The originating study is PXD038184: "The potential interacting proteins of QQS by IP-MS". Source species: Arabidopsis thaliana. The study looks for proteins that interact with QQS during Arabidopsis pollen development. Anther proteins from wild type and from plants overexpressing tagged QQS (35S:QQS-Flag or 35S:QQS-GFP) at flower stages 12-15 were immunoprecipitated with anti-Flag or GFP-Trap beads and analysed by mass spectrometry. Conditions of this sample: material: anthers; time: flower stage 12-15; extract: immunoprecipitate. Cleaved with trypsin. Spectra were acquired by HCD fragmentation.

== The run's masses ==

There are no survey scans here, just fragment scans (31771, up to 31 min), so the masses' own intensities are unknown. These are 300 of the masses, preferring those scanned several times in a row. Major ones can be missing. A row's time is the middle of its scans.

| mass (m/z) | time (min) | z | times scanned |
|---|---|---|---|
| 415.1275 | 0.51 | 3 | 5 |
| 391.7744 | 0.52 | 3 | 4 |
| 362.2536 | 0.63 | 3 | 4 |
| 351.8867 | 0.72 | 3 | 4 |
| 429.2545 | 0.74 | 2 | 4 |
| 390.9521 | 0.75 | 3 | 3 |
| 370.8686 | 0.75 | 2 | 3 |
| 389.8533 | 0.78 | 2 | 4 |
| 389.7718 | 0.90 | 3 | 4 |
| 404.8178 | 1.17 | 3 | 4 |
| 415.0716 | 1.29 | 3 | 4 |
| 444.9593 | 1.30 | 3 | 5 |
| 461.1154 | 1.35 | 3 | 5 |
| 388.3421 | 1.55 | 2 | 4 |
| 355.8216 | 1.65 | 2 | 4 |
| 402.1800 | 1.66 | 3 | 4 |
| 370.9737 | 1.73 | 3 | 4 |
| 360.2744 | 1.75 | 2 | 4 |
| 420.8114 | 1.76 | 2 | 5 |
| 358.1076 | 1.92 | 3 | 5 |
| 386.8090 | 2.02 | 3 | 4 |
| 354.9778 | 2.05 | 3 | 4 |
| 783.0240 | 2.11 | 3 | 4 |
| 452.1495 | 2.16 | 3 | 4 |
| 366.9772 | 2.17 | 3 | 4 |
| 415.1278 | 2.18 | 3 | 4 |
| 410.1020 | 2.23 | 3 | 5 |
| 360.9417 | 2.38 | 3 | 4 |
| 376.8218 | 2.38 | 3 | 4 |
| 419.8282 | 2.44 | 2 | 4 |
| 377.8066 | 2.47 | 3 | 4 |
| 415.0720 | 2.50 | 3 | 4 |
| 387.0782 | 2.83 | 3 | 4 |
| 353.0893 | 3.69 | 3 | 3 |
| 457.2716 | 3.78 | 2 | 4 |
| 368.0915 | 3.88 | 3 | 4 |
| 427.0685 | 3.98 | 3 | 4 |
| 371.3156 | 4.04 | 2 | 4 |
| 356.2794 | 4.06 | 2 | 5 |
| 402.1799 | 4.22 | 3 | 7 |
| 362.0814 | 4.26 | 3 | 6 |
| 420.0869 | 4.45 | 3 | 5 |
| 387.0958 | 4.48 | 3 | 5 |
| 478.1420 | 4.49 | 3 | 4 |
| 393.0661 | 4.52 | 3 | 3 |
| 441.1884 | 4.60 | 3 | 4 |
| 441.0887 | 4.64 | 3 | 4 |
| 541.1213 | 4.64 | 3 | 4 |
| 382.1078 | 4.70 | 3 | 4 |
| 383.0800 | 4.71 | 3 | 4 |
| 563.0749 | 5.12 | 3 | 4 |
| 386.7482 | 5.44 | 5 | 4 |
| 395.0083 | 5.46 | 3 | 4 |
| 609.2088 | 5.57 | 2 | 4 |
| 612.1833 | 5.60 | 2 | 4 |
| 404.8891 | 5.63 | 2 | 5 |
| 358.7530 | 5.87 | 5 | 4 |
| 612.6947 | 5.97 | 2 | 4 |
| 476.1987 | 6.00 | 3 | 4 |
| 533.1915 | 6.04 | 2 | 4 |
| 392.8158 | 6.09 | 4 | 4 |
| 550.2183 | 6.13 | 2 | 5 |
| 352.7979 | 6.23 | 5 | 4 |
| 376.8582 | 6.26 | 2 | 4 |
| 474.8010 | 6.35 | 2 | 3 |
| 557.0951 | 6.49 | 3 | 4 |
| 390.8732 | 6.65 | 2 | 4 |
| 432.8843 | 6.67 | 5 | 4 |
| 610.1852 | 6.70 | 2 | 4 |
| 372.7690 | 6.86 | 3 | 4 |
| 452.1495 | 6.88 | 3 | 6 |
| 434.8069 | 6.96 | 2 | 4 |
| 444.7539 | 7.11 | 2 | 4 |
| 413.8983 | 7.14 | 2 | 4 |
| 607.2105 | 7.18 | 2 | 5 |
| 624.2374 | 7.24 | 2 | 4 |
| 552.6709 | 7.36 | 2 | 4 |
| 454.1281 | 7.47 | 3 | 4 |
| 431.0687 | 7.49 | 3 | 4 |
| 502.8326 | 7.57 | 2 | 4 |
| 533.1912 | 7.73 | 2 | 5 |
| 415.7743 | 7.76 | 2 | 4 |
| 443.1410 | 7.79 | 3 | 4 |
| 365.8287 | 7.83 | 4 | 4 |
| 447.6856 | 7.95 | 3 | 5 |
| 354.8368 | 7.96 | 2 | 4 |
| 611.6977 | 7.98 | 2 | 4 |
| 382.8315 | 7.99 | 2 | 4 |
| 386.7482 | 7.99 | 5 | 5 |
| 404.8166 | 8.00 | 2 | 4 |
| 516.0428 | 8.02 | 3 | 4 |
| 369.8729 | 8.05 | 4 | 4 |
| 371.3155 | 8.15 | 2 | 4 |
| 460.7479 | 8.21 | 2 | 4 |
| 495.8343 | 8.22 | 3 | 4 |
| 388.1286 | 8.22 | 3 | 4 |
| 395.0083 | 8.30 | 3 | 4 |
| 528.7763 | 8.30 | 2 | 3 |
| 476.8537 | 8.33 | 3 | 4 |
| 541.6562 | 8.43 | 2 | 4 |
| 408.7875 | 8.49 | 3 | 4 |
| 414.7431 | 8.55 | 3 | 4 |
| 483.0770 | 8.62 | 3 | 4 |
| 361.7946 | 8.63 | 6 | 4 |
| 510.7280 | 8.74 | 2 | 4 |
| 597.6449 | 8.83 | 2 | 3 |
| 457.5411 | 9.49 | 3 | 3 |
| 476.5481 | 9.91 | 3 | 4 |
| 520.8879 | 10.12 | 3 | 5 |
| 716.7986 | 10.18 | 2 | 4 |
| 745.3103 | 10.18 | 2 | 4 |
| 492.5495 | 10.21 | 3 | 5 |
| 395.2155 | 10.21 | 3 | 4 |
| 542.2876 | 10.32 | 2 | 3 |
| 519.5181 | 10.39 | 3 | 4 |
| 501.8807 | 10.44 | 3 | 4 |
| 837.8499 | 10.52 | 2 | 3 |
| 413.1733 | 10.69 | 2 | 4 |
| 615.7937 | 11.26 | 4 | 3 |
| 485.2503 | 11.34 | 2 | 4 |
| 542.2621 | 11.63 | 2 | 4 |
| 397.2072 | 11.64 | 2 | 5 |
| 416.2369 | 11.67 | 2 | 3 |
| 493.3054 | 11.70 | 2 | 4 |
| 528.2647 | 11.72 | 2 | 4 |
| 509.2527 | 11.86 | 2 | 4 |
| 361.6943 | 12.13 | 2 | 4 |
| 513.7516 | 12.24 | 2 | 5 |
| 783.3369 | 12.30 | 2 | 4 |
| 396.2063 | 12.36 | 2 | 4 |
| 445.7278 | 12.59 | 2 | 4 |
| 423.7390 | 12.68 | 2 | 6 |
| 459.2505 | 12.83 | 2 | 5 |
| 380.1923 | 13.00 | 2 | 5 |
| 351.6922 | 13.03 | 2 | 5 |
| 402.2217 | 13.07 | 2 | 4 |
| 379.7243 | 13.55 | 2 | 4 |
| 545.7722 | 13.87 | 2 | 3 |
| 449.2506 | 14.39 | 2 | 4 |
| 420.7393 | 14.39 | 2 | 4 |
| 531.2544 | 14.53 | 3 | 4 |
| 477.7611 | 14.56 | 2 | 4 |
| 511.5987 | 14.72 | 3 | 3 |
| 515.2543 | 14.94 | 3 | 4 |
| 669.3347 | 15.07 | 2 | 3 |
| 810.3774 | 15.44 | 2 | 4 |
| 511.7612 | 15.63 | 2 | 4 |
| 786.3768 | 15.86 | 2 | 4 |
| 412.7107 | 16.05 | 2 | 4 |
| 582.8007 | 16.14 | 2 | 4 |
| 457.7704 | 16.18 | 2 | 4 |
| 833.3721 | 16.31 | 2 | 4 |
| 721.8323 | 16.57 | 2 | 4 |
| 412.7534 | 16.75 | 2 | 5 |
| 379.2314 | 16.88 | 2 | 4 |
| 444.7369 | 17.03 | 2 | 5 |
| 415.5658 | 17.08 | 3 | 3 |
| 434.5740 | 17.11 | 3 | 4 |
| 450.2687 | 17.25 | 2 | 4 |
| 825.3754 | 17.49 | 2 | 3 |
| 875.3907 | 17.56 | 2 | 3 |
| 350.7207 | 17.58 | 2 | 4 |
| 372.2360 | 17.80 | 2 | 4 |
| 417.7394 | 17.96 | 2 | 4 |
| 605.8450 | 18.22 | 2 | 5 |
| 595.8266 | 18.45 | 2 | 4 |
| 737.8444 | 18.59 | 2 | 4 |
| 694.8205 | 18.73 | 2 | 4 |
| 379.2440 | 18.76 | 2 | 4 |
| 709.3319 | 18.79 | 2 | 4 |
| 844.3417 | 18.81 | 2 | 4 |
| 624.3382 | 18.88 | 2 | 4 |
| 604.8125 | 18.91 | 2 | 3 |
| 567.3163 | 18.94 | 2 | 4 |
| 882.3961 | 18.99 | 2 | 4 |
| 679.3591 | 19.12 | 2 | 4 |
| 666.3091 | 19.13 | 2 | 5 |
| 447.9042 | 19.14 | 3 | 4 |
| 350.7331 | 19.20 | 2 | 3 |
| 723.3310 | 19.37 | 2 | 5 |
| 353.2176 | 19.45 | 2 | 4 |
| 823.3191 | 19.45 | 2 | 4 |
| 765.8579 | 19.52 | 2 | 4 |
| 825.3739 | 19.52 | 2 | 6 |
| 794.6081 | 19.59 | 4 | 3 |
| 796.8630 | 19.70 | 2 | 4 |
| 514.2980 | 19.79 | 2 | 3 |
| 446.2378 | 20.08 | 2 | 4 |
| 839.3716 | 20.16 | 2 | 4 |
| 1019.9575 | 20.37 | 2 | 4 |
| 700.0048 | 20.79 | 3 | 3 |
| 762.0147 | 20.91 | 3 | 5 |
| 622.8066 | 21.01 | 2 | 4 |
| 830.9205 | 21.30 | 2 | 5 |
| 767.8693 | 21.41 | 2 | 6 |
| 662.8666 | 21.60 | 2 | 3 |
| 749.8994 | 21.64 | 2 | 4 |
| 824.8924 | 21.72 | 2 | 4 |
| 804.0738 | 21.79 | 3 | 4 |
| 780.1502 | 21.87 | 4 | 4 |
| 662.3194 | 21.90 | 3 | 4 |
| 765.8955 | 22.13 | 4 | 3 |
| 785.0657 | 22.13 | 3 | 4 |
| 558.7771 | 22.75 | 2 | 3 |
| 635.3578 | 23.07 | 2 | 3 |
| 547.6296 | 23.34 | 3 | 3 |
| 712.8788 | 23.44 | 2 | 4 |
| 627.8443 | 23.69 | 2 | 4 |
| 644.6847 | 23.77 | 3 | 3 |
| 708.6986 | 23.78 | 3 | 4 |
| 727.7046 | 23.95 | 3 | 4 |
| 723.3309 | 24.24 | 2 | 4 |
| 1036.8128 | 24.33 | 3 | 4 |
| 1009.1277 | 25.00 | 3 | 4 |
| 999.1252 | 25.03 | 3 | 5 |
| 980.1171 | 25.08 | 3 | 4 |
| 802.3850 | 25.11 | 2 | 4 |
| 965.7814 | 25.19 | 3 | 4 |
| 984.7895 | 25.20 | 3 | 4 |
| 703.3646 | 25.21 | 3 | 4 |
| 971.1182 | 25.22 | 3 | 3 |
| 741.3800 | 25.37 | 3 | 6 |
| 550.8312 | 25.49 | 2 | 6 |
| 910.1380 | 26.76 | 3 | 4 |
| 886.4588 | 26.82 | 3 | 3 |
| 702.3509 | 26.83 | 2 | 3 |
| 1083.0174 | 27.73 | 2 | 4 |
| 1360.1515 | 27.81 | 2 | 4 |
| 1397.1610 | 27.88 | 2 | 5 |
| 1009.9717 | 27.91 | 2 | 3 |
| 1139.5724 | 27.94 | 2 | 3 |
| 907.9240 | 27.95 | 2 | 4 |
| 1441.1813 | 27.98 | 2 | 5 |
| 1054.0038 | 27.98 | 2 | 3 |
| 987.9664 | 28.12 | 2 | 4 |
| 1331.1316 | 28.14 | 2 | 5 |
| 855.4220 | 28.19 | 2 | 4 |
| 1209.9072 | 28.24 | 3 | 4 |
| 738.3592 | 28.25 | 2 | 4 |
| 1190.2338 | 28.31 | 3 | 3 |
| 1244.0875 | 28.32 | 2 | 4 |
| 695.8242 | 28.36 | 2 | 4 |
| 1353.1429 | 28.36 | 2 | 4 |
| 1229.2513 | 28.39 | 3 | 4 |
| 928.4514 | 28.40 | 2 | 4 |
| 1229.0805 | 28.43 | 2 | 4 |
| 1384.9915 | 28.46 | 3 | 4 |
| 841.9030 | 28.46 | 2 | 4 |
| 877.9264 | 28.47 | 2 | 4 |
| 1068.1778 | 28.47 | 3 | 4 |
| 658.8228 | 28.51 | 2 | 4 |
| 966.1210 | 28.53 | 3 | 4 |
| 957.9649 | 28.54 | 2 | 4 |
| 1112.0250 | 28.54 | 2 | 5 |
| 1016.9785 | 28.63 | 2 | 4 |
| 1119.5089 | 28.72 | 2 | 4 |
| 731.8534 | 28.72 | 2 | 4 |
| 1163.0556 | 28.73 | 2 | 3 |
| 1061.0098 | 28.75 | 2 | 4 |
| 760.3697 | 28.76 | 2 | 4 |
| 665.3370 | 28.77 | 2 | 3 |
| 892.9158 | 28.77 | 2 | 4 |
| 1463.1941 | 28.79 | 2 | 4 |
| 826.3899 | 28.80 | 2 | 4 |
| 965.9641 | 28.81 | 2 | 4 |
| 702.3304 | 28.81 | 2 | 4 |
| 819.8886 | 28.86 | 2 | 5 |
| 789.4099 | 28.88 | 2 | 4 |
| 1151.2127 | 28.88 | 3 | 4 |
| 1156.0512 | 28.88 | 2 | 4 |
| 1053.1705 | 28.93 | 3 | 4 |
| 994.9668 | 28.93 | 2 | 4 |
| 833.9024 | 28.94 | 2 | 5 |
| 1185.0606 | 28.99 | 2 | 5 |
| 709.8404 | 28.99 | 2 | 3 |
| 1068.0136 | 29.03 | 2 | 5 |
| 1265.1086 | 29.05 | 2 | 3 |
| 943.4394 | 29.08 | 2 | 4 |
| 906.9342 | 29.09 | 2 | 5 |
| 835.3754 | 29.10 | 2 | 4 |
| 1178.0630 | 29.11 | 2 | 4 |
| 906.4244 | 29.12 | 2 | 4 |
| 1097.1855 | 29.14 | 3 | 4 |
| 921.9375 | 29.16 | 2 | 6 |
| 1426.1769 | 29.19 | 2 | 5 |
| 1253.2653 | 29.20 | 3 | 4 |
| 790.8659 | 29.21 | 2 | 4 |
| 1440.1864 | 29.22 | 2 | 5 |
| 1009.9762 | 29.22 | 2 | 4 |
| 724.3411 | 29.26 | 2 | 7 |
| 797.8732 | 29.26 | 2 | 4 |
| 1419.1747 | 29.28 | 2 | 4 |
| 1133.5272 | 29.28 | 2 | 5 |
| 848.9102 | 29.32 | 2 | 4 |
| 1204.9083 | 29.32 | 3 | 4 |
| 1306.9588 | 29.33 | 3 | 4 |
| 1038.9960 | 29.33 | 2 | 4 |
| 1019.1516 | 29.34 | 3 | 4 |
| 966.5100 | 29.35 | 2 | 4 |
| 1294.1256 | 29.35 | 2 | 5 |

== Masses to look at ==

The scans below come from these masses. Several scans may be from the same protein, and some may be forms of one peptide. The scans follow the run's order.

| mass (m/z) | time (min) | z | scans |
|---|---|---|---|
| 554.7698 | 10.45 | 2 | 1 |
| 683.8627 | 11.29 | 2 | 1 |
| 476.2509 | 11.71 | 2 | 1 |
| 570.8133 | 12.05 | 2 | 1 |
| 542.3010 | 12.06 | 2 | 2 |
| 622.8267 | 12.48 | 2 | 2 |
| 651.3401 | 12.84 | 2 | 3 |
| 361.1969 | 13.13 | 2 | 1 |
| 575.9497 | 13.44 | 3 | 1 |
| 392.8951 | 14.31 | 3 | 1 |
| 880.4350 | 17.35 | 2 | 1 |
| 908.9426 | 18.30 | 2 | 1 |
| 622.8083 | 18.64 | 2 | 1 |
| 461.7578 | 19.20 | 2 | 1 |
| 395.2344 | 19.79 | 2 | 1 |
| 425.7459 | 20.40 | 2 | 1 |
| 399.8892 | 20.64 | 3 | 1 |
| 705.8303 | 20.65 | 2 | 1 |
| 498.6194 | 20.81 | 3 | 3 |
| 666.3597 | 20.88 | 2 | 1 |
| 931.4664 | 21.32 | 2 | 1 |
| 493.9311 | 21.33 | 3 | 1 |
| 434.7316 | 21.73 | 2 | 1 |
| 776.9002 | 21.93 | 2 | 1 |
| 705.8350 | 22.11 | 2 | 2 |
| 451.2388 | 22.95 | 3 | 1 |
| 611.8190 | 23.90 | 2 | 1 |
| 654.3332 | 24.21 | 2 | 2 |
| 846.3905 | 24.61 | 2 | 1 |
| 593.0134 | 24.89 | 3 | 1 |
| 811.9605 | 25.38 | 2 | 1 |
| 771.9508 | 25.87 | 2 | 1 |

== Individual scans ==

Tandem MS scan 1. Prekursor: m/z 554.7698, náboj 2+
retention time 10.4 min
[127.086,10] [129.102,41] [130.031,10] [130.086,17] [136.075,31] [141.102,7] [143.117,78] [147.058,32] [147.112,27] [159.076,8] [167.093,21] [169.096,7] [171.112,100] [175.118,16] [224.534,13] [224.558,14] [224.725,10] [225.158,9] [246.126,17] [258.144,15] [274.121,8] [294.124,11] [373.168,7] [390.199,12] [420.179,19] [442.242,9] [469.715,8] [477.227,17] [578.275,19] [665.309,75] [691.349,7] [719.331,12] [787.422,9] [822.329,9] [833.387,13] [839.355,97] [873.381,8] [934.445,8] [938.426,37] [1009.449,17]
Peak labels: 147.11: y1, 390.20: y3, 477.23: y4, 578.28: y5, 665.31: y6, 839.36: y7, 420.18: y7 2+, 938.43: y8, 469.72: y8 2+, 1009.45: y9, 171.11: b2, 719.33: b7, 833.39: b8, 129.10: y1-H2O, 130.09: y1-NH3, 258.14: y2-H2O, 373.17: y3-NH3, 822.33: y7-NH3, 143.12: a2, 246.13: internal-VC[Propionamide]-CO, 274.12: internal-VC[Propionamide]
Putative peptide: VAVC[Propionamide]STSNEK
Assignment confidence: 0.90
From: CBBY-like protein (CBBY, Q94K71)

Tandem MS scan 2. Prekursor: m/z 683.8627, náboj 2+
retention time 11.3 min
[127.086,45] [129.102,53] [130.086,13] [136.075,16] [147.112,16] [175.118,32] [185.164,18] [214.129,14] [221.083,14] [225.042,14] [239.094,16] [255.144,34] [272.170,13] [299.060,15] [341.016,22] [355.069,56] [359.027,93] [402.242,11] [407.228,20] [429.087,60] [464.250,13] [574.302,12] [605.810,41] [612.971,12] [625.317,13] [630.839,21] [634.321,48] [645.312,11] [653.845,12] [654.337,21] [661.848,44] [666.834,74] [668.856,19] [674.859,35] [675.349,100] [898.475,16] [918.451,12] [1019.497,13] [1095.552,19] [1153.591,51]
Peak labels: 175.12: y1, 272.17: y2, 898.48: y8, 1153.59: y11, 214.13: b1, 1095.55: b10, 255.14: y2-NH3, 674.86: p-H2O 2+, 675.35: p-NH3 2+
Putative peptide: [Carbamidomethyl]-RPGTPSLNQSPR
Assignment confidence: 0.35
Could also be: none of these (0.65)
From: Coatomer subunit alpha-2 (At2g21390, Q9SJT9) (or a close relative), if the peptide is right

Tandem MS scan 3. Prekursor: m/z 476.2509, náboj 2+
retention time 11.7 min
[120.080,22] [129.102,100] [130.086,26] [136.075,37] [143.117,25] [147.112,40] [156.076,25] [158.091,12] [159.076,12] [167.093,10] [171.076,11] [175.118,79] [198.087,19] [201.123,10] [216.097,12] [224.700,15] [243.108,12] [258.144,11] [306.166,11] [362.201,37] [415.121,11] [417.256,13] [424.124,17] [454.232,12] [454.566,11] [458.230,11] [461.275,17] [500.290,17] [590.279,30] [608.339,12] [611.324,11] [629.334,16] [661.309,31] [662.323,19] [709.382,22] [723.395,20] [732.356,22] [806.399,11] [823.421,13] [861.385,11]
Peak labels: 147.11: y1, 362.20: y3, 461.28: y4, 608.34: y5, 709.38: y6, 823.42: y7, 243.11: b2, 129.10: y1-H2O, 130.09: y1-NH3, 258.14: y2-NH3, 806.40: y7-NH3, 120.08: immonium F
Putative peptide: [Carbamidomethyl]-ANTFVSQK
Assignment confidence: 0.85
Could also be: none of these (0.15)
From: Malate dehydrogenase, chloroplastic (At3g47520, Q9SN86)

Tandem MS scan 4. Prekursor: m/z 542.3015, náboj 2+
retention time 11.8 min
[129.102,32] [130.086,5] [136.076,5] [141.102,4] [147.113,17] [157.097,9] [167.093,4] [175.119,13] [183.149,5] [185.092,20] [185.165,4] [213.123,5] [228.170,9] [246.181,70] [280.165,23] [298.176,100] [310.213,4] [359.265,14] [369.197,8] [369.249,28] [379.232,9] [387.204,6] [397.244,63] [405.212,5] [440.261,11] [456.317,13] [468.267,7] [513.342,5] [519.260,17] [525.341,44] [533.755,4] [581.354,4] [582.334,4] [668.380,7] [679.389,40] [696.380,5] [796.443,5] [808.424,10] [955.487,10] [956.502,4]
Peak labels: 175.12: y1, 440.26: y4, 582.33: y6, 679.39: y7, 808.42: y8, 955.49: y9, 405.21: b3, 387.20: b3-H2O
Putative peptide: KFEPAAPPAR
Assignment confidence: 0.90
From: 26S proteasome regulatory subunit 4 homolog A (RPT2A, Q9SZD4) (or a close relative)

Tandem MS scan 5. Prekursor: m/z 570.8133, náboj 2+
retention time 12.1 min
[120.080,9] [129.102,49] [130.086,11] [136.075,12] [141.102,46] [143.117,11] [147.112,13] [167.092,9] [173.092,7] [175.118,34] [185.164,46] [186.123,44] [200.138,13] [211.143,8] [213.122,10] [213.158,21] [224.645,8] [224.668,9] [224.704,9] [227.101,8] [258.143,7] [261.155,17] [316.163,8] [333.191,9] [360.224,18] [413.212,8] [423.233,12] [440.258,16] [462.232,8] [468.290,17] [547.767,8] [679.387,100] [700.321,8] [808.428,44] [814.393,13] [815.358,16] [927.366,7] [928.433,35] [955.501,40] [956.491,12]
Compared with scan 4, this peptide measures about 57.02 Da heavier. The peaks in common include that scan's y1, y4, y7, y8 and y9. Shifted by that mass: scan 4's b3 to 462.23.
Peak labels: 175.12: y1, 440.26: y4, 679.39: y7, 808.43: y8, 955.50: y9, 186.12: b1, 333.19: b2, 462.23: b3, 423.23: y4-NH3, 316.16: b2-NH3, 227.10: internal-EP, 120.08: immonium F
Putative peptide: [Carbamidomethyl]-KFEPAAPPAR
Assignment confidence: 0.75
Could also be: K[Carbamidomethyl]FEPAAPPAR (0.15)
The doubt is over which residue is modified.
From: 26S proteasome regulatory subunit 4 homolog A (RPT2A, Q9SZD4) (or a close relative)

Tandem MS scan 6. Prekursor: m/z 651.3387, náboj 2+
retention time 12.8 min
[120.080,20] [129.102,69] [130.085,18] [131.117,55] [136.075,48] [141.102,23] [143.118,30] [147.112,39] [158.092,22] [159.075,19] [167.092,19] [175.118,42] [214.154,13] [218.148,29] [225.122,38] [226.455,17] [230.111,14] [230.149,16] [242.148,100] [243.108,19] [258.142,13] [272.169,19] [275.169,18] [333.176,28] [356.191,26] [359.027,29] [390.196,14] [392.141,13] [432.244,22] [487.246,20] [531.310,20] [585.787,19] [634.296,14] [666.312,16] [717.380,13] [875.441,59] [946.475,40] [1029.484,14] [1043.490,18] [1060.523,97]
Peak labels: 147.11: y1, 218.15: y2, 333.18: y3, 432.24: y4, 531.31: y5, 717.38: y6, 875.44: y8, 946.48: y9, 1060.52: y10, 242.15: b2, 356.19: b3, 129.10: y1-H2O, 130.09: y1-NH3, 1043.49: y10-NH3, 585.79: y11-H2O 2+, 225.12: b2-NH3, 214.15: a2, 159.08: internal-GT, 230.11: internal-AGT, 243.11: internal-QN
Putative peptide: IQNAGTE[Carbamidomethyl]VVDAK
Assignment confidence: 0.90
From: Malate dehydrogenase, chloroplastic (At3g47520, Q9SN86)

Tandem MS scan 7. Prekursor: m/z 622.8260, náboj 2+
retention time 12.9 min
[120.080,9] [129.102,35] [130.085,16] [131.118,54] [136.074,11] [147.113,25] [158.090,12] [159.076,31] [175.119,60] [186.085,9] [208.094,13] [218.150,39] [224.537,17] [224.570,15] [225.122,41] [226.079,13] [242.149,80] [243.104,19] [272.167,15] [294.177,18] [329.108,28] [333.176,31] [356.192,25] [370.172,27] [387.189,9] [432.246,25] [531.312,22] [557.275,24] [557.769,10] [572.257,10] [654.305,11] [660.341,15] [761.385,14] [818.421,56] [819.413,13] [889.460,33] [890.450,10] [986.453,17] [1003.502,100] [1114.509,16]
Compared with scan 6, the neutral mass is about 57.03 Da lighter. Recurring here: scan 6's b2, b3, y1, y2, y3, y4 and y5. Shifted by that mass: scan 6's y8 to 818.42, y9 to 889.46, y10 to 1003.50.
Peak labels: 147.11: y1, 218.15: y2, 333.18: y3, 432.25: y4, 531.31: y5, 818.42: y8, 889.46: y9, 1003.50: y10, 242.15: b2, 356.19: b3, 129.10: y1-H2O, 130.09: y1-NH3, 557.28: y11-H2O 2+, 557.77: y11-NH3 2+, 225.12: b2-NH3, 158.09: internal-NA-CO, 159.08: internal-GT, 186.09: internal-NA, 387.19: internal-GTEV
Putative peptide: IQNAGTEVVDAK
Assignment confidence: 0.99
From: Malate dehydrogenase, chloroplastic (At3g47520, Q9SN86)

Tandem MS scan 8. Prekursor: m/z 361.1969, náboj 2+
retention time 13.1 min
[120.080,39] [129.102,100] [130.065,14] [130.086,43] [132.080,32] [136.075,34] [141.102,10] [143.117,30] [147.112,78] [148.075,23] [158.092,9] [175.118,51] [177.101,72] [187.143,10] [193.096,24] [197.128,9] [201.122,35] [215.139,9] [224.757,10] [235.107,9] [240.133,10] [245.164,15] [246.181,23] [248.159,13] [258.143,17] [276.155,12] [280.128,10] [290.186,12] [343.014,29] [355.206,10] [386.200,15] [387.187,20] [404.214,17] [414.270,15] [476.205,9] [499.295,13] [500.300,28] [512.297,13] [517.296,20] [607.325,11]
Peak labels: -
Putative peptide: unassigned

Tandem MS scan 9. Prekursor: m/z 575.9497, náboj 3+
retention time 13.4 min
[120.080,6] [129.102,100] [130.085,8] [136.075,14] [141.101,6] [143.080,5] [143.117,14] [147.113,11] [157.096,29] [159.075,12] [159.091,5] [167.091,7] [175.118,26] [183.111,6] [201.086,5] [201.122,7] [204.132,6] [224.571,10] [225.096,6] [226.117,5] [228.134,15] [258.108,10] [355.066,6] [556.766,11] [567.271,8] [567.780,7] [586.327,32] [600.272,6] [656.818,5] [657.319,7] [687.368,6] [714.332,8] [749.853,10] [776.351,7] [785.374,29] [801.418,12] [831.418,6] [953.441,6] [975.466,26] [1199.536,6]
Peak labels: 175.12: y1, 586.33: y5, 687.37: y6, 801.42: y7, 975.47: y8, 556.77: y9 2+, 1199.54: y10, 600.27: y10 2+, 656.82: y11 2+, 714.33: y12 2+, 749.85: y13 2+, 785.37: y14 2+, 157.10: b2, 228.13: b3, 776.35: b15 2+, 129.10: a2, 143.08: internal-AA, 183.11: internal-LS-H2O, 201.12: internal-LS, 225.10: internal-SH, 258.11: internal-AAD, 657.32: y11 2+ isotope
Putative peptide: GVAADLSHC[Propionamide]NTPSQVR
Assignment confidence: 0.90
From: Malate dehydrogenase, chloroplastic (At3g47520, Q9SN86)

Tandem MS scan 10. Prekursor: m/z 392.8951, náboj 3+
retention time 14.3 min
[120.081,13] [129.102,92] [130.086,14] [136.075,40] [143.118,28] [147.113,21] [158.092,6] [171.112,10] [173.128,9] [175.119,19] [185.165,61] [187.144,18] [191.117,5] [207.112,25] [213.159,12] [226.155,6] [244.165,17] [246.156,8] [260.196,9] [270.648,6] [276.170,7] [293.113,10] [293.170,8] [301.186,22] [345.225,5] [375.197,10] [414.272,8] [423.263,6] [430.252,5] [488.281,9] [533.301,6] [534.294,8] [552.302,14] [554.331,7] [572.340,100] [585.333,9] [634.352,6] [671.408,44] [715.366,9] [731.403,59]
Peak labels: 175.12: y1, 345.23: y3, 533.30: y5, 634.35: y6, 430.25: y8 2+, 171.11: b2, 731.40: b7, 158.09: y1-NH3, 143.12: a2, 120.08: immonium F
Putative peptide: VAFKPTSTIGR
Assignment confidence: 0.99
From: Chorismate synthase, chloroplastic (EMB1144, P57720)

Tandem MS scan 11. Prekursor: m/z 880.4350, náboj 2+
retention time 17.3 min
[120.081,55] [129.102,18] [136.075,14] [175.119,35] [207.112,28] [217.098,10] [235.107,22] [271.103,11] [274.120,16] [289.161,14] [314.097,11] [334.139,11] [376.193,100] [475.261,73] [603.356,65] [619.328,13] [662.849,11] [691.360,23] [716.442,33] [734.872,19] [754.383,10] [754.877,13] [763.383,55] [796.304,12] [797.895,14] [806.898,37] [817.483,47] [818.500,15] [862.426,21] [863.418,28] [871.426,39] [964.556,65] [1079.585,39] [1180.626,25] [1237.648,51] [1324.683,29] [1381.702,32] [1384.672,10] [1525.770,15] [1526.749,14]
Peak labels: 175.12: y1, 1237.65: y10, 619.33: y10 2+, 1324.68: y11, 662.85: y11 2+, 1381.70: y12, 691.36: y12 2+, 734.87: y13 2+, 1525.77: y14, 763.38: y14 2+, 806.90: y15 2+, 235.11: b2, 754.38: y14-H2O 2+, 797.90: y15-H2O 2+, 217.10: b2-H2O, 274.12: b3-H2O, 207.11: a2, 871.43: p-H2O 2+, 120.08: immonium F
Putative peptide: FSGSGSRTDFTLEISR
Assignment confidence: 0.90

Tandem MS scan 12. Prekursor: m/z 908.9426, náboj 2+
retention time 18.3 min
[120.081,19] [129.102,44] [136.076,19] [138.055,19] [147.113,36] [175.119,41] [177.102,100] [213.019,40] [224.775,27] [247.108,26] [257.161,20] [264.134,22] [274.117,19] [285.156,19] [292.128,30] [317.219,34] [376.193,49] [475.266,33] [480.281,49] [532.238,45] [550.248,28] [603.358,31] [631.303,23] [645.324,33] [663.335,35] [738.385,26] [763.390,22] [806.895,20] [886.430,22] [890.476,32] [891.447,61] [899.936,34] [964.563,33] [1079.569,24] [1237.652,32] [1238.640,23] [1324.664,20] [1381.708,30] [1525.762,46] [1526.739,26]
Peak labels: 175.12: y1, 1237.65: y10, 1324.66: y11, 1381.71: y12, 1525.76: y14, 763.39: y14 2+, 806.90: y15 2+, 292.13: b2, 550.25: b10 2+, 274.12: b2-H2O, 177.10: a1, 264.13: a2, 899.94: p-H2O 2+, 120.08: immonium F
Putative peptide: [Carbamidomethyl]-FSGSGSRTDFTLEISR
Assignment confidence: 0.35
Could also be: none of these (0.65)

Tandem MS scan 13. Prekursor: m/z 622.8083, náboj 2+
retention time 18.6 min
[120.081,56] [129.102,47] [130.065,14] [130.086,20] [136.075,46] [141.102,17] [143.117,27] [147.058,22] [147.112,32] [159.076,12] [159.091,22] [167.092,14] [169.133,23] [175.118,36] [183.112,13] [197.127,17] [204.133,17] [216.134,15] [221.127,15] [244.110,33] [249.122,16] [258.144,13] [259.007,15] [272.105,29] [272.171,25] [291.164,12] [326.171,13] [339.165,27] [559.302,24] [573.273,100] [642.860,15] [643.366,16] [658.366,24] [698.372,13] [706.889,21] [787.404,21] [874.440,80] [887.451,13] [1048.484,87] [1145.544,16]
Peak labels: 175.12: y1, 272.17: y2, 559.30: y4, 658.37: y5, 787.40: y6, 874.44: y7, 1048.48: y8, 1145.54: y9, 573.27: y9 2+, 197.13: b2, 169.13: a2, 244.11: internal-PC[Propionamide]-CO, 272.11: internal-PC[Propionamide], 159.09: immonium W
Putative peptide: VPC[Propionamide]SEVTWPR
Assignment confidence: 0.90
From: 1-deoxy-D-xylulose 5-phosphate reductoisomerase, chloroplastic (DXR, Q9XFS9)

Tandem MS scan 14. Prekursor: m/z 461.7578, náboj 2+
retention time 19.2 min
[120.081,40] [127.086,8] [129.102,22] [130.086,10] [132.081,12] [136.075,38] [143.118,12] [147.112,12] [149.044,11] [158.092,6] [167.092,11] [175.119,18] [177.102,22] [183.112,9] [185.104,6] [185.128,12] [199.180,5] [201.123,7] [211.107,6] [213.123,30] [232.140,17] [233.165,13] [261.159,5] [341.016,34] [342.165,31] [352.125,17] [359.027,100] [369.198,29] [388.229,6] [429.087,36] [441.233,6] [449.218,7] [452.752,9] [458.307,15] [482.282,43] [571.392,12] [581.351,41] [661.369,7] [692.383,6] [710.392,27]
Peak labels: 175.12: y1, 232.14: y2, 369.20: y3, 482.28: y4, 581.35: y5, 710.39: y6, 213.12: b2, 342.17: b3, 441.23: b4, 158.09: y1-NH3, 692.38: y6-H2O, 185.13: a2, 452.75: p-H2O 2+
Putative peptide: [Formyl]-ALEVIHGR
Assignment confidence: 0.85
Could also be: none of these (0.15)
From: Chlorophyll a-b binding protein 3, chloroplastic (LHCB3, Q9S7M0)

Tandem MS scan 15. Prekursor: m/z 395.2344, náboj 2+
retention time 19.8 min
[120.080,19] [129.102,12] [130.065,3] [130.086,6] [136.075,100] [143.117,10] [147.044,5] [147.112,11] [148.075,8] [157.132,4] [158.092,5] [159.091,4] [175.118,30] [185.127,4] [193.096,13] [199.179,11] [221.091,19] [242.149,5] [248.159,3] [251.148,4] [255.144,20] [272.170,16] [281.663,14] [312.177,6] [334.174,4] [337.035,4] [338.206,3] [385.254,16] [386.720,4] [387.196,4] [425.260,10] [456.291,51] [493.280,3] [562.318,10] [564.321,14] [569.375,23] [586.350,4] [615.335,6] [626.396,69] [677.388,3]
Peak labels: 175.12: y1, 272.17: y2, 385.25: y3, 456.29: y4, 569.38: y5, 626.40: y6, 221.09: b2, 334.17: b3, 158.09: y1-NH3, 255.14: y2-NH3, 193.10: a2, 386.72: p-NH3 2+, 157.13: internal-LA-CO, 185.13: internal-LA, 242.15: internal-GLA, 136.08: immonium Y
Putative peptide: YGLALPR
Assignment confidence: 0.99
From: Cupin type-1 domain-containing protein (At2g28680, A0A178VNT7)

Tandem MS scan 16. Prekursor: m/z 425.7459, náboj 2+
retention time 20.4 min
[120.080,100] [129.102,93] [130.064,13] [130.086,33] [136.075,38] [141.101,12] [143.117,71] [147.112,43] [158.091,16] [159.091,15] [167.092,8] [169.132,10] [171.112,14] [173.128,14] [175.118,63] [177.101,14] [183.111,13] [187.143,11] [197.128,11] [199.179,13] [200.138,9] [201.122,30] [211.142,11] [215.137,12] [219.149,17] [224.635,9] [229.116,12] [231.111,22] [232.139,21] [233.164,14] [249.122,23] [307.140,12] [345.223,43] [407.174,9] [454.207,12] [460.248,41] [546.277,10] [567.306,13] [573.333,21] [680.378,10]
Peak labels: 147.11: y1, 307.14: y2, 454.21: y3, 567.31: y4, 680.38: y5, 171.11: b2, 129.10: y1-H2O, 130.09: y1-NH3, 143.12: a2, 120.08: immonium F
Putative peptide: AVLIFC[Carbamidomethyl]K
Assignment confidence: 0.80
Could also be: none of these (0.20)

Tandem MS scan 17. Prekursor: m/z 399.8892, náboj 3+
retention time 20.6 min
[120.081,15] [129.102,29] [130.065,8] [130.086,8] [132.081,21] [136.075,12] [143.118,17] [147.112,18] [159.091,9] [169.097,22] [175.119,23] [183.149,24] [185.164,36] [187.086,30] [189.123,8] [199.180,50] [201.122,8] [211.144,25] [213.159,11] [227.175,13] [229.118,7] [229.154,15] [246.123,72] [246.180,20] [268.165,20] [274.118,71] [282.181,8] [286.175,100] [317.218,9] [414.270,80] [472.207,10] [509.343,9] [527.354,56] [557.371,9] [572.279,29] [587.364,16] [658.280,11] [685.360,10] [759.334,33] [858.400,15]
Peak labels: 175.12: y1, 472.21: y3, 658.28: y4, 759.33: y5, 858.40: y6, 227.18: b2, 199.18: a2, 159.09: immonium W
Putative peptide: IIIVTWC[Carbamidomethyl]HR
Assignment confidence: 0.99
From: Tocopherol O-methyltransferase, chloroplastic (VTE4, Q9ZSK1)

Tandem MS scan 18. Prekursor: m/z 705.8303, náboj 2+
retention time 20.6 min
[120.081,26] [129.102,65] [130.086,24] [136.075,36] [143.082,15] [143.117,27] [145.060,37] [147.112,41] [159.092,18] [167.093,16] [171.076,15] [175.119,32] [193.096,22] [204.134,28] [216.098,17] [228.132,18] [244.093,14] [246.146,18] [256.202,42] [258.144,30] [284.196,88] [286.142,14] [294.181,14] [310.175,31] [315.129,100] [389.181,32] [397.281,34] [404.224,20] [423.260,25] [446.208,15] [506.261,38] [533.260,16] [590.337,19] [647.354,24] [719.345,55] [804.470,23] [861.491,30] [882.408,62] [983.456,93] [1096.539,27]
Peak labels: 175.12: y1, 404.22: y4, 719.35: y6, 882.41: y7, 983.46: y8, 1096.54: y9, 143.08: b2, 315.13: b3, 136.08: immonium Y, 159.09: immonium W
Putative peptide: AAD[Carbamidomethyl]LTYWESAAR
Assignment confidence: 0.75
Could also be: [Carbamidomethyl]-AADLTYWESAAR (0.15)
The doubt is over which residue is modified.
From: UDP-glucose 6-dehydrogenase 2 (UGD2, Q9LIA8) (or a close relative)

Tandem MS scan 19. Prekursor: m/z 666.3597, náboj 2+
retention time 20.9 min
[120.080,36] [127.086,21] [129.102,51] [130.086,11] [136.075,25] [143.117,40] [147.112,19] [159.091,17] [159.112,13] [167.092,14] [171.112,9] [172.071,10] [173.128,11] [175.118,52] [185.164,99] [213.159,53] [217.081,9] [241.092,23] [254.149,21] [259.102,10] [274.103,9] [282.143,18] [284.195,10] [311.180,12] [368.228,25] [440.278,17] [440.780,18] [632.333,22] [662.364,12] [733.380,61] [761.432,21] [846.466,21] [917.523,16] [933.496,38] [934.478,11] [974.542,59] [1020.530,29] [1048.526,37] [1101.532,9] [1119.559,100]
Peak labels: 175.12: y1, 662.36: y5, 761.43: y6, 917.52: y8, 974.54: y9, 172.07: b2, 259.10: b3, 241.09: b3-H2O
Putative peptide: GNSVGGVVTC[Propionamide]IVR
Assignment confidence: 0.70
Could also be: none of these (0.30)
From: Chorismate synthase, chloroplastic (EMB1144, P57720), if the peptide is right

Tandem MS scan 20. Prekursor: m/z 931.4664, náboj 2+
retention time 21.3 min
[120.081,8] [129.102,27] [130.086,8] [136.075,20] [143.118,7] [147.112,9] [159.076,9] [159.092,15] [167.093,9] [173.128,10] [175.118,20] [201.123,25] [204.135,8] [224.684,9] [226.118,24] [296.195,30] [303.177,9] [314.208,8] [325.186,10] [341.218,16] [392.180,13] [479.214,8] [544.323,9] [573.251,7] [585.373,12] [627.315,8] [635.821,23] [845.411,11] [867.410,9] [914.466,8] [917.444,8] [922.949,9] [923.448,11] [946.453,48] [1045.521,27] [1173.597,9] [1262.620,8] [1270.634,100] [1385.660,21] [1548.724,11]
Peak labels: 175.12: y1, 303.18: y2, 544.32: y4, 845.41: y6, 946.45: y7, 1045.52: y8, 1270.63: y10, 635.82: y10 2+, 1385.66: y11, 1548.72: y12, 201.12: b2, 314.21: b3, 296.20: b3-H2O, 173.13: a2, 922.95: p-NH3 2+, 226.12: internal-PQ, 325.19: internal-PQV, 392.18: internal-IYD, 479.21: internal-SIYD, 136.08: immonium Y, 923.45: p-NH3 2+ isotope
Putative peptide: LSIYDPQVTED[Carbamidomethyl]QIQR
Assignment confidence: 0.40
Could also be: LSIYDPQVTE[Carbamidomethyl]DQIQR (0.35); none of these (0.25)
The doubt is over which residue is modified.
From: UDP-glucose 6-dehydrogenase 2 (UGD2, Q9LIA8), if the peptide is right

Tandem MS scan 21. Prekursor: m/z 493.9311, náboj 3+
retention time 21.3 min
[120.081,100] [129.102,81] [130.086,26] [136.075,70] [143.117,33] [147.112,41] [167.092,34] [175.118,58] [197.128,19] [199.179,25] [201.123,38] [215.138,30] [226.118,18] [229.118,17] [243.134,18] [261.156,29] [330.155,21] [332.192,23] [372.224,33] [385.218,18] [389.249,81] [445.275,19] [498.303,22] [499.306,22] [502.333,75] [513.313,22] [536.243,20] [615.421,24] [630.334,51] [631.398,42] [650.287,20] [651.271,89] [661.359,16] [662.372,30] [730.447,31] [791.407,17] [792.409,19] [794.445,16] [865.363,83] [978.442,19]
Peak labels: 175.12: y1, 389.25: y3, 502.33: y4, 615.42: y5, 730.45: y6, 536.24: b4, 651.27: b5, 865.36: b7, 978.44: b8, 372.22: y3-NH3, 197.13: internal-IT-H2O, 201.12: internal-DL-CO, 215.14: internal-IT, 229.12: internal-DL, 136.08: immonium Y
Putative peptide: TRYDDVDLITIR
Assignment confidence: 0.99
From: adenosine kinase (AT9943_LOCUS18202, A0A7G2F5E9) (or a close relative)

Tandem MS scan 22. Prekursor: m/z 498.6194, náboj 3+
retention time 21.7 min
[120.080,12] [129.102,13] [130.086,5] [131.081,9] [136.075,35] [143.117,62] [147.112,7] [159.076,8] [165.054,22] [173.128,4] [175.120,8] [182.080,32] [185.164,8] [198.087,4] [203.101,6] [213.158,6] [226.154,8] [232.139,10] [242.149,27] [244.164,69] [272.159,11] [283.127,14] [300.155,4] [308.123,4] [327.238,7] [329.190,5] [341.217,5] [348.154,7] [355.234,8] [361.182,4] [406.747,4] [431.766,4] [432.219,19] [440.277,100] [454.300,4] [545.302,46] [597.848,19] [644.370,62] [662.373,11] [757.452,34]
Peak labels: 175.12: y1, 232.14: y2, 329.19: y3, 440.28: y8 2+, 597.85: y11 2+, 662.37: y12 2+, 300.16: b2, 431.77: y8-NH3 2+, 143.12: a1, 272.16: a2
Putative peptide: [Carbamidomethyl]-IESLDPALLRPGR
Assignment confidence: 0.75
Could also be: IE[Carbamidomethyl]SLDPALLRPGR (0.10); none of these (0.15)
The doubt is over which residue is modified.
From: 26S proteasome regulatory subunit 4 homolog A (RPT2A, Q9SZD4) (or a close relative)

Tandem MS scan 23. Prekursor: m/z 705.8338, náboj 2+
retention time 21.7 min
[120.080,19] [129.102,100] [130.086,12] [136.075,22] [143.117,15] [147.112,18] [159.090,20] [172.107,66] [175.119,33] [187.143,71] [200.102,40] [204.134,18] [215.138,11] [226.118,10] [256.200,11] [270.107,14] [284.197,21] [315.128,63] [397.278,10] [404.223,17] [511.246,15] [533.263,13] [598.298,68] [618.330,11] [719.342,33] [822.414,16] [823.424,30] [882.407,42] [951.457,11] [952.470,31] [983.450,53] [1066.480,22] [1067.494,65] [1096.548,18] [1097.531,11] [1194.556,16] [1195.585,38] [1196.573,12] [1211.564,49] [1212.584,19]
Peak labels: 175.12: y1, 404.22: y4, 533.26: y5, 719.34: y6, 882.41: y7, 983.45: y8, 1096.55: y9, 1211.56: y10, 200.10: b2, 315.13: b3, 511.25: b5-H2O, 172.11: a2, 187.14: internal-LT-CO, 215.14: internal-LT, 136.08: immonium Y, 159.09: immonium W
Putative peptide: [Carbamidomethyl]-AADLTYWESAAR
Assignment confidence: 0.60
Could also be: none of these (0.40)
From: UDP-glucose 6-dehydrogenase 2 (UGD2, Q9LIA8) (or a close relative), if the peptide is right

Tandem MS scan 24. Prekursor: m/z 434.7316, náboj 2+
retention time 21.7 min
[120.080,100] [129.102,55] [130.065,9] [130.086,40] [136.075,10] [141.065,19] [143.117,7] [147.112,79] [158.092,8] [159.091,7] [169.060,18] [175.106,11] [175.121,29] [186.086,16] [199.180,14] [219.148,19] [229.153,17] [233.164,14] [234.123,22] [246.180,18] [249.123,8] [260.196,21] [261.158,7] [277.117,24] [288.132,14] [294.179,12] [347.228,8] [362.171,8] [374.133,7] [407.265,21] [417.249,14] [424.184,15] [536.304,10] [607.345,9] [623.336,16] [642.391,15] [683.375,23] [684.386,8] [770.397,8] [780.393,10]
Peak labels: 147.11: y1, 260.20: y2, 407.27: y3, 536.30: y4, 683.38: y5, 186.09: b2, 129.10: y1-H2O, 130.09: y1-NH3, 780.39: y6-NH3, 169.06: b2-NH3, 158.09: a2, 233.16: internal-FL-CO, 249.12: internal-FE-CO, 261.16: internal-FL, 277.12: internal-FE, 424.18: internal-FEF, 120.08: immonium F
Putative peptide: ANFEFLK
Assignment confidence: 0.98
From: Xylose isomerase (XYLA, Q9FKK7)

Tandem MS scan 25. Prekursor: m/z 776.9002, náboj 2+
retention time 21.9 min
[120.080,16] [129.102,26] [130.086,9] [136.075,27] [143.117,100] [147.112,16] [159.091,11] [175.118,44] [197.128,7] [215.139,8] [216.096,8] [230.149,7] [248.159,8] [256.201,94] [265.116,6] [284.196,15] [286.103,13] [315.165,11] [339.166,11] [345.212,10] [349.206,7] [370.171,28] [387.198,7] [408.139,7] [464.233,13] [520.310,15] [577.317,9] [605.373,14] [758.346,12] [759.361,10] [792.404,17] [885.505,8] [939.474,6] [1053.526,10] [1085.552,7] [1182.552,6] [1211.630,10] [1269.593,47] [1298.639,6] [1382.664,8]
Peak labels: 147.11: y1, 248.16: y2, 349.21: y3, 464.23: y4, 577.32: y5, 792.40: y7, 939.47: y8, 1053.53: y9, 1182.55: y10, 1269.59: y11, 1382.66: y12, 284.20: b2, 129.10: y1-H2O, 130.09: y1-NH3, 230.15: y2-H2O, 143.12: a1, 256.20: a2, 216.10: internal-SQ, 120.08: immonium F
Putative peptide: [Carbamidomethyl]-LLSENFSQLDTTK
Assignment confidence: 0.80
Could also be: none of these (0.20)
From: S-formylglutathione hydrolase (SFGH, Q8LAS8), if the peptide is right

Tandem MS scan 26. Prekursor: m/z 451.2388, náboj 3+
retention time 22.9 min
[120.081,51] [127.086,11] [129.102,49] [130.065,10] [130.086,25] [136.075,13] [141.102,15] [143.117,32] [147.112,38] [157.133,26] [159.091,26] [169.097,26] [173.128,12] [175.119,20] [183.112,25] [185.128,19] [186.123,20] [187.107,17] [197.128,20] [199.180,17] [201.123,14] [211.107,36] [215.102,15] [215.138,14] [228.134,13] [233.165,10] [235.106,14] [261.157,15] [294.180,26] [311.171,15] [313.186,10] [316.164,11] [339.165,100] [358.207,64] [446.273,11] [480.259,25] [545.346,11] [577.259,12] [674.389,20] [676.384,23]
Peak labels: 147.11: y1, 294.18: y2, 480.26: y3, 676.38: y5, 215.10: b2, 129.10: y1-H2O, 130.09: y1-NH3, 187.11: a2, 577.26: internal-DFKE[Carbamidomethyl], 120.08: immonium F, 159.09: immonium W
Putative peptide: VDFKE[Carbamidomethyl]PVWFK
Assignment confidence: 0.55
Could also be: VDFK[Carbamidomethyl]EPVWFK (0.05); [Carbamidomethyl]-VDFKEPVWFK (0.05); none of these (0.35)
The doubt is over which residue is modified.
From: Chlorophyll a-b binding protein 3, chloroplastic (LHCB3, Q9S7M0), if the peptide is right

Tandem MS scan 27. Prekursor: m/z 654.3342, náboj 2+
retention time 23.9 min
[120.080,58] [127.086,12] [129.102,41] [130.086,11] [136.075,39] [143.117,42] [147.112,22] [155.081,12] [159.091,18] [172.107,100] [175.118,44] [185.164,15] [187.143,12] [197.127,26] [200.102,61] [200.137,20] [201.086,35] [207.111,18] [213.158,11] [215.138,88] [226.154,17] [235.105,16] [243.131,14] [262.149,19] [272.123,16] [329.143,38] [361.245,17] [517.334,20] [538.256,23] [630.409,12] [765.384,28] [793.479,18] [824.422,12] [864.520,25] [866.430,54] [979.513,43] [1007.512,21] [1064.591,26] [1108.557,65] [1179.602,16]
Peak labels: 175.12: y1, 262.15: y2, 538.26: y4, 765.38: y6, 866.43: y7, 979.51: y8, 1108.56: y9, 1179.60: y10, 200.10: b2, 329.14: b3, 172.11: a2, 187.14: internal-LT-CO, 197.13: internal-LT-H2O, 201.09: internal-AE, 215.14: internal-LT, 243.13: internal-EL, 120.08: immonium F
Putative peptide: [Carbamidomethyl]-AAELTNLFESR
Assignment confidence: 0.80
Could also be: none of these (0.20)
From: ATP synthase subunit alpha, mitochondrial (ATPA, P92549), if the peptide is right

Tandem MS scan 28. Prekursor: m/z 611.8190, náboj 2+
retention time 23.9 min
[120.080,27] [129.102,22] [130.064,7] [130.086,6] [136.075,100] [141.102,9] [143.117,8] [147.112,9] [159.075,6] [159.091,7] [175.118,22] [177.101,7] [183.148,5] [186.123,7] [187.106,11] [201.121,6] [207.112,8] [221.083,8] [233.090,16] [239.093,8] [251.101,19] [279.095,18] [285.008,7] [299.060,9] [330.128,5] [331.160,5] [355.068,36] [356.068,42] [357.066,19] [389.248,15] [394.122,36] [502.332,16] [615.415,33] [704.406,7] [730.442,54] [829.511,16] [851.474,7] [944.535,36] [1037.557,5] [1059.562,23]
Compared with scan 21, the neutral mass is about 257.15 Da lighter. Shared peaks include that scan's y1, y3, y4, y5 and y6. Shifted by that mass: scan 21's b4 to 279.10 (b2 here), b5 to 394.12 (b3 here).
Peak labels: 175.12: y1, 389.25: y3, 502.33: y4, 615.42: y5, 730.44: y6, 829.51: y7, 944.54: y8, 1059.56: y9, 279.10: b2, 394.12: b3, 251.10: a2, 330.13: internal-DDV, 136.08: immonium Y
Putative peptide: YDDVDLITIR
Assignment confidence: 0.99
From: adenosine kinase (AT9943_LOCUS18202, A0A7G2F5E9) (or a close relative)

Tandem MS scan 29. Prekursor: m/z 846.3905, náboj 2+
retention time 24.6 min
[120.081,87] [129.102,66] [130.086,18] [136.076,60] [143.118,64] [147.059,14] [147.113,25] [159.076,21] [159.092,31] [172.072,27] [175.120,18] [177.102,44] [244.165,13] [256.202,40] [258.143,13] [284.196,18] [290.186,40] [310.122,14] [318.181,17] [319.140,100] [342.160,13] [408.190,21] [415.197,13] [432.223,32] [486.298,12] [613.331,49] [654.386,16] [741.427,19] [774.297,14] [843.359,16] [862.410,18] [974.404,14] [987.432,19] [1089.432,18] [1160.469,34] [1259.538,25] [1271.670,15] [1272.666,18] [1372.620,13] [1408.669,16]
Peak labels: 147.11: y1, 987.43: y9, 318.18: b2, 432.22: b3, 129.10: y1-H2O, 130.09: y1-NH3, 258.14: y2-NH3, 415.20: b3-NH3, 177.10: a1, 290.19: a2, 319.14: internal-GFGG, 120.08: immonium F
Putative peptide: [Carbamidomethyl]-FLNSSVGFGGSC[Carbamidomethyl]FQK
Assignment confidence: 0.40
Could also be: none of these (0.60)
From: UDP-glucose 6-dehydrogenase 2 (UGD2, Q9LIA8) (or a close relative), if the peptide is right

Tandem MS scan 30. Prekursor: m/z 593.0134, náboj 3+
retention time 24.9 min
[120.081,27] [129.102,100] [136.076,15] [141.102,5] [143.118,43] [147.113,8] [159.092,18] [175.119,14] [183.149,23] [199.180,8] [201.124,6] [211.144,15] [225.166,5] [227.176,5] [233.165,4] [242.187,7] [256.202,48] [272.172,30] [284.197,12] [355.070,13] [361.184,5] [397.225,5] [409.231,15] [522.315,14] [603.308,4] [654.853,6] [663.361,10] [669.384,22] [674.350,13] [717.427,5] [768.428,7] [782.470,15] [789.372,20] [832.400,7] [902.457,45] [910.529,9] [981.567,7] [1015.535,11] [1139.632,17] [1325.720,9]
Peak labels: 175.12: y1, 272.17: y2, 409.23: y3, 522.32: y4, 669.38: y5, 782.47: y6, 910.53: y7, 981.57: y8, 1139.63: y10, 1325.72: y11, 663.36: y11 2+, 768.43: y13 2+, 242.19: b2, 654.85: y11-NH3 2+, 397.23: internal-PLW, 120.08: immonium F, 159.09: immonium W
Putative peptide: IKPLWGTAQLFLHPR
Assignment confidence: 0.99
From: Xylose isomerase (XYLA, Q9FKK7)

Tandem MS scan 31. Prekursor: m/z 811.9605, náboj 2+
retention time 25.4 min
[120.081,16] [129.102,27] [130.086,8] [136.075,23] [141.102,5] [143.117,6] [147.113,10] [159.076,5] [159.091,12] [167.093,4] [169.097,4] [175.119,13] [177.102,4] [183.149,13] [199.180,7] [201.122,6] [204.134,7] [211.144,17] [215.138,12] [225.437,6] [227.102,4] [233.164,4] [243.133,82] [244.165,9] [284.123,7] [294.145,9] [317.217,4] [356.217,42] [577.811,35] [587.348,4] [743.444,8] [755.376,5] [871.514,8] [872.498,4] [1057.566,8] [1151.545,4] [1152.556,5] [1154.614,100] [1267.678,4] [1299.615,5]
Peak labels: 175.12: y1, 587.35: y5, 743.44: y7, 1057.57: y10, 1154.61: y11, 577.81: y11 2+, 243.13: b2, 356.22: b3, 215.14: a2, 183.15: internal-IP-CO, 211.14: internal-IP, 284.12: internal-PGE
Putative peptide: LEIIPGEQGVIEVAR
Assignment confidence: 0.99
From: 1-deoxy-D-xylulose 5-phosphate reductoisomerase, chloroplastic (DXR, Q9XFS9)

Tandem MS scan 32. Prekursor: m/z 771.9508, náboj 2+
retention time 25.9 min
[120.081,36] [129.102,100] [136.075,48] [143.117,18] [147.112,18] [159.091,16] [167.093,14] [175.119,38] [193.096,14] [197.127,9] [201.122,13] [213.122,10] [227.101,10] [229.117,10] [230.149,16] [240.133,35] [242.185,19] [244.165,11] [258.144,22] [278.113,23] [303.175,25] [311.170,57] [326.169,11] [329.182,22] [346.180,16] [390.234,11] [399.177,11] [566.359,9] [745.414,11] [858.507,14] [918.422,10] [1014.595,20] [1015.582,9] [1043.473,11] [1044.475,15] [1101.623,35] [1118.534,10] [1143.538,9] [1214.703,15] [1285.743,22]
Peak labels: 147.11: y1, 390.23: y4, 745.41: y7, 858.51: y8, 1014.60: y10, 1101.62: y11, 1214.70: y12, 1285.74: y13, 258.14: b2, 329.18: b3, 240.13: b2-H2O, 311.17: b3-H2O, 129.10: a1, 230.15: a2, 201.12: internal-LS
Putative peptide: [Carbamidomethyl]-VTALSGVLNLQGSVK
Assignment confidence: 0.35
Could also be: none of these (0.65)
From: Glutamate--tRNA ligase, cytoplasmic (At5g26710, O82462), if the peptide is right

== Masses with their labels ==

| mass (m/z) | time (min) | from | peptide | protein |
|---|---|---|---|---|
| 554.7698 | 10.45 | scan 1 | VAVC[Propionamide]STSNEK | CBBY |
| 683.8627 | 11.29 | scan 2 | [Carbamidomethyl]-RPGTPSLNQSPR (only a guess) | At2g21390 (or a close relative), if the peptide is right |
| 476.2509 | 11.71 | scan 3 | [Carbamidomethyl]-ANTFVSQK | At3g47520 |
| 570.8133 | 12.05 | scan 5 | [Carbamidomethyl]-KFEPAAPPAR (site uncertain) | RPT2A (or a close relative) |
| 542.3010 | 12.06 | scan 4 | KFEPAAPPAR | RPT2A (or a close relative) |
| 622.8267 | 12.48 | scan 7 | IQNAGTEVVDAK | At3g47520 |
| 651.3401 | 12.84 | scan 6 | IQNAGTE[Carbamidomethyl]VVDAK | At3g47520 |
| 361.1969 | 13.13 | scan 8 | unknown | - |
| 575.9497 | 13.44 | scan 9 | GVAADLSHC[Propionamide]NTPSQVR | At3g47520 |
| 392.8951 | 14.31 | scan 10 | VAFKPTSTIGR | EMB1144 |
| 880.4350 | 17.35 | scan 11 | FSGSGSRTDFTLEISR | - |
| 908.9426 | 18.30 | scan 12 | [Carbamidomethyl]-FSGSGSRTDFTLEISR (only a guess) | - |
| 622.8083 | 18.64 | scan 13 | VPC[Propionamide]SEVTWPR | DXR |
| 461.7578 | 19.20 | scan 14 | [Formyl]-ALEVIHGR | LHCB3 |
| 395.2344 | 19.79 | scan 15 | YGLALPR | Cupin type-1 domain-containing protein (A0A178VNT7) |
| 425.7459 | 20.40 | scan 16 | AVLIFC[Carbamidomethyl]K (uncertain) | - |
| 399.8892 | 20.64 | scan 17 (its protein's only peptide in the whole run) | IIIVTWC[Carbamidomethyl]HR | VTE4 (rests on one peptide) |
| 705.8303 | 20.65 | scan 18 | AAD[Carbamidomethyl]LTYWESAAR (site uncertain) | UGD2 (or a close relative) |
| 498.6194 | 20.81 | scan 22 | [Carbamidomethyl]-IESLDPALLRPGR (site uncertain) | RPT2A (or a close relative) |
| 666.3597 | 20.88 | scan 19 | GNSVGGVVTC[Propionamide]IVR (uncertain) | EMB1144, if the peptide is right |
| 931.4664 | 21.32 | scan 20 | LSIYDPQVTED[Carbamidomethyl]QIQR (only a guess) | UGD2, if the peptide is right |
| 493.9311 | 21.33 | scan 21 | TRYDDVDLITIR | adenosine kinase (A0A7G2F5E9) (or a close relative) |
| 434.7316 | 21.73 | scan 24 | ANFEFLK | XYLA |
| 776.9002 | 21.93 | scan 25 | [Carbamidomethyl]-LLSENFSQLDTTK (uncertain) | SFGH, if the peptide is right |
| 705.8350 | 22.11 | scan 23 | [Carbamidomethyl]-AADLTYWESAAR (uncertain) | UGD2 (or a close relative), if the peptide is right |
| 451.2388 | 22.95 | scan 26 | VDFKE[Carbamidomethyl]PVWFK (uncertain) | LHCB3, if the peptide is right |
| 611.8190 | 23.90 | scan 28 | YDDVDLITIR | adenosine kinase (A0A7G2F5E9) (or a close relative) |
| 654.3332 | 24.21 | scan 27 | [Carbamidomethyl]-AAELTNLFESR (uncertain) | ATPA, if the peptide is right |
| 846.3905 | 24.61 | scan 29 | [Carbamidomethyl]-FLNSSVGFGGSC[Carbamidomethyl]FQK (only a guess) | UGD2 (or a close relative), if the peptide is right |
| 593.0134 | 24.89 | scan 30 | IKPLWGTAQLFLHPR | XYLA |
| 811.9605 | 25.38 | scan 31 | LEIIPGEQGVIEVAR | DXR |
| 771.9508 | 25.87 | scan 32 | [Carbamidomethyl]-VTALSGVLNLQGSVK (only a guess) | At5g26710, if the peptide is right |

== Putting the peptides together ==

- Scans 3, 6, 7 and 9: 3 peptides of Malate dehydrogenase, chloroplastic (At3g47520, Q9SN86). These scans cover residues 121-136, 235-242 and 288-299 of its 403 residues.
- Scans 4, 5 and 22: 2 peptides of 26S proteasome regulatory subunit 4 homolog A (RPT2A, Q9SZD4). These scans cover residues 26-35 and 337-349 of its 443 residues. Each could also come from a close relative.
- Scans 13 and 31: 2 peptides of 1-deoxy-D-xylulose 5-phosphate reductoisomerase, chloroplastic (DXR, Q9XFS9). These scans cover residues 155-169 and 359-368 of its 477 residues.
- Scans 21 and 28: 2 peptides of adenosine kinase (AT9943_LOCUS18202, A0A7G2F5E9). These scans cover residues 147-158 of its 700 residues. Each could also come from a close relative.
- Scans 24 and 30: 2 peptides of Xylose isomerase (XYLA, Q9FKK7). These scans cover residues 126-132 and 176-190 of its 477 residues.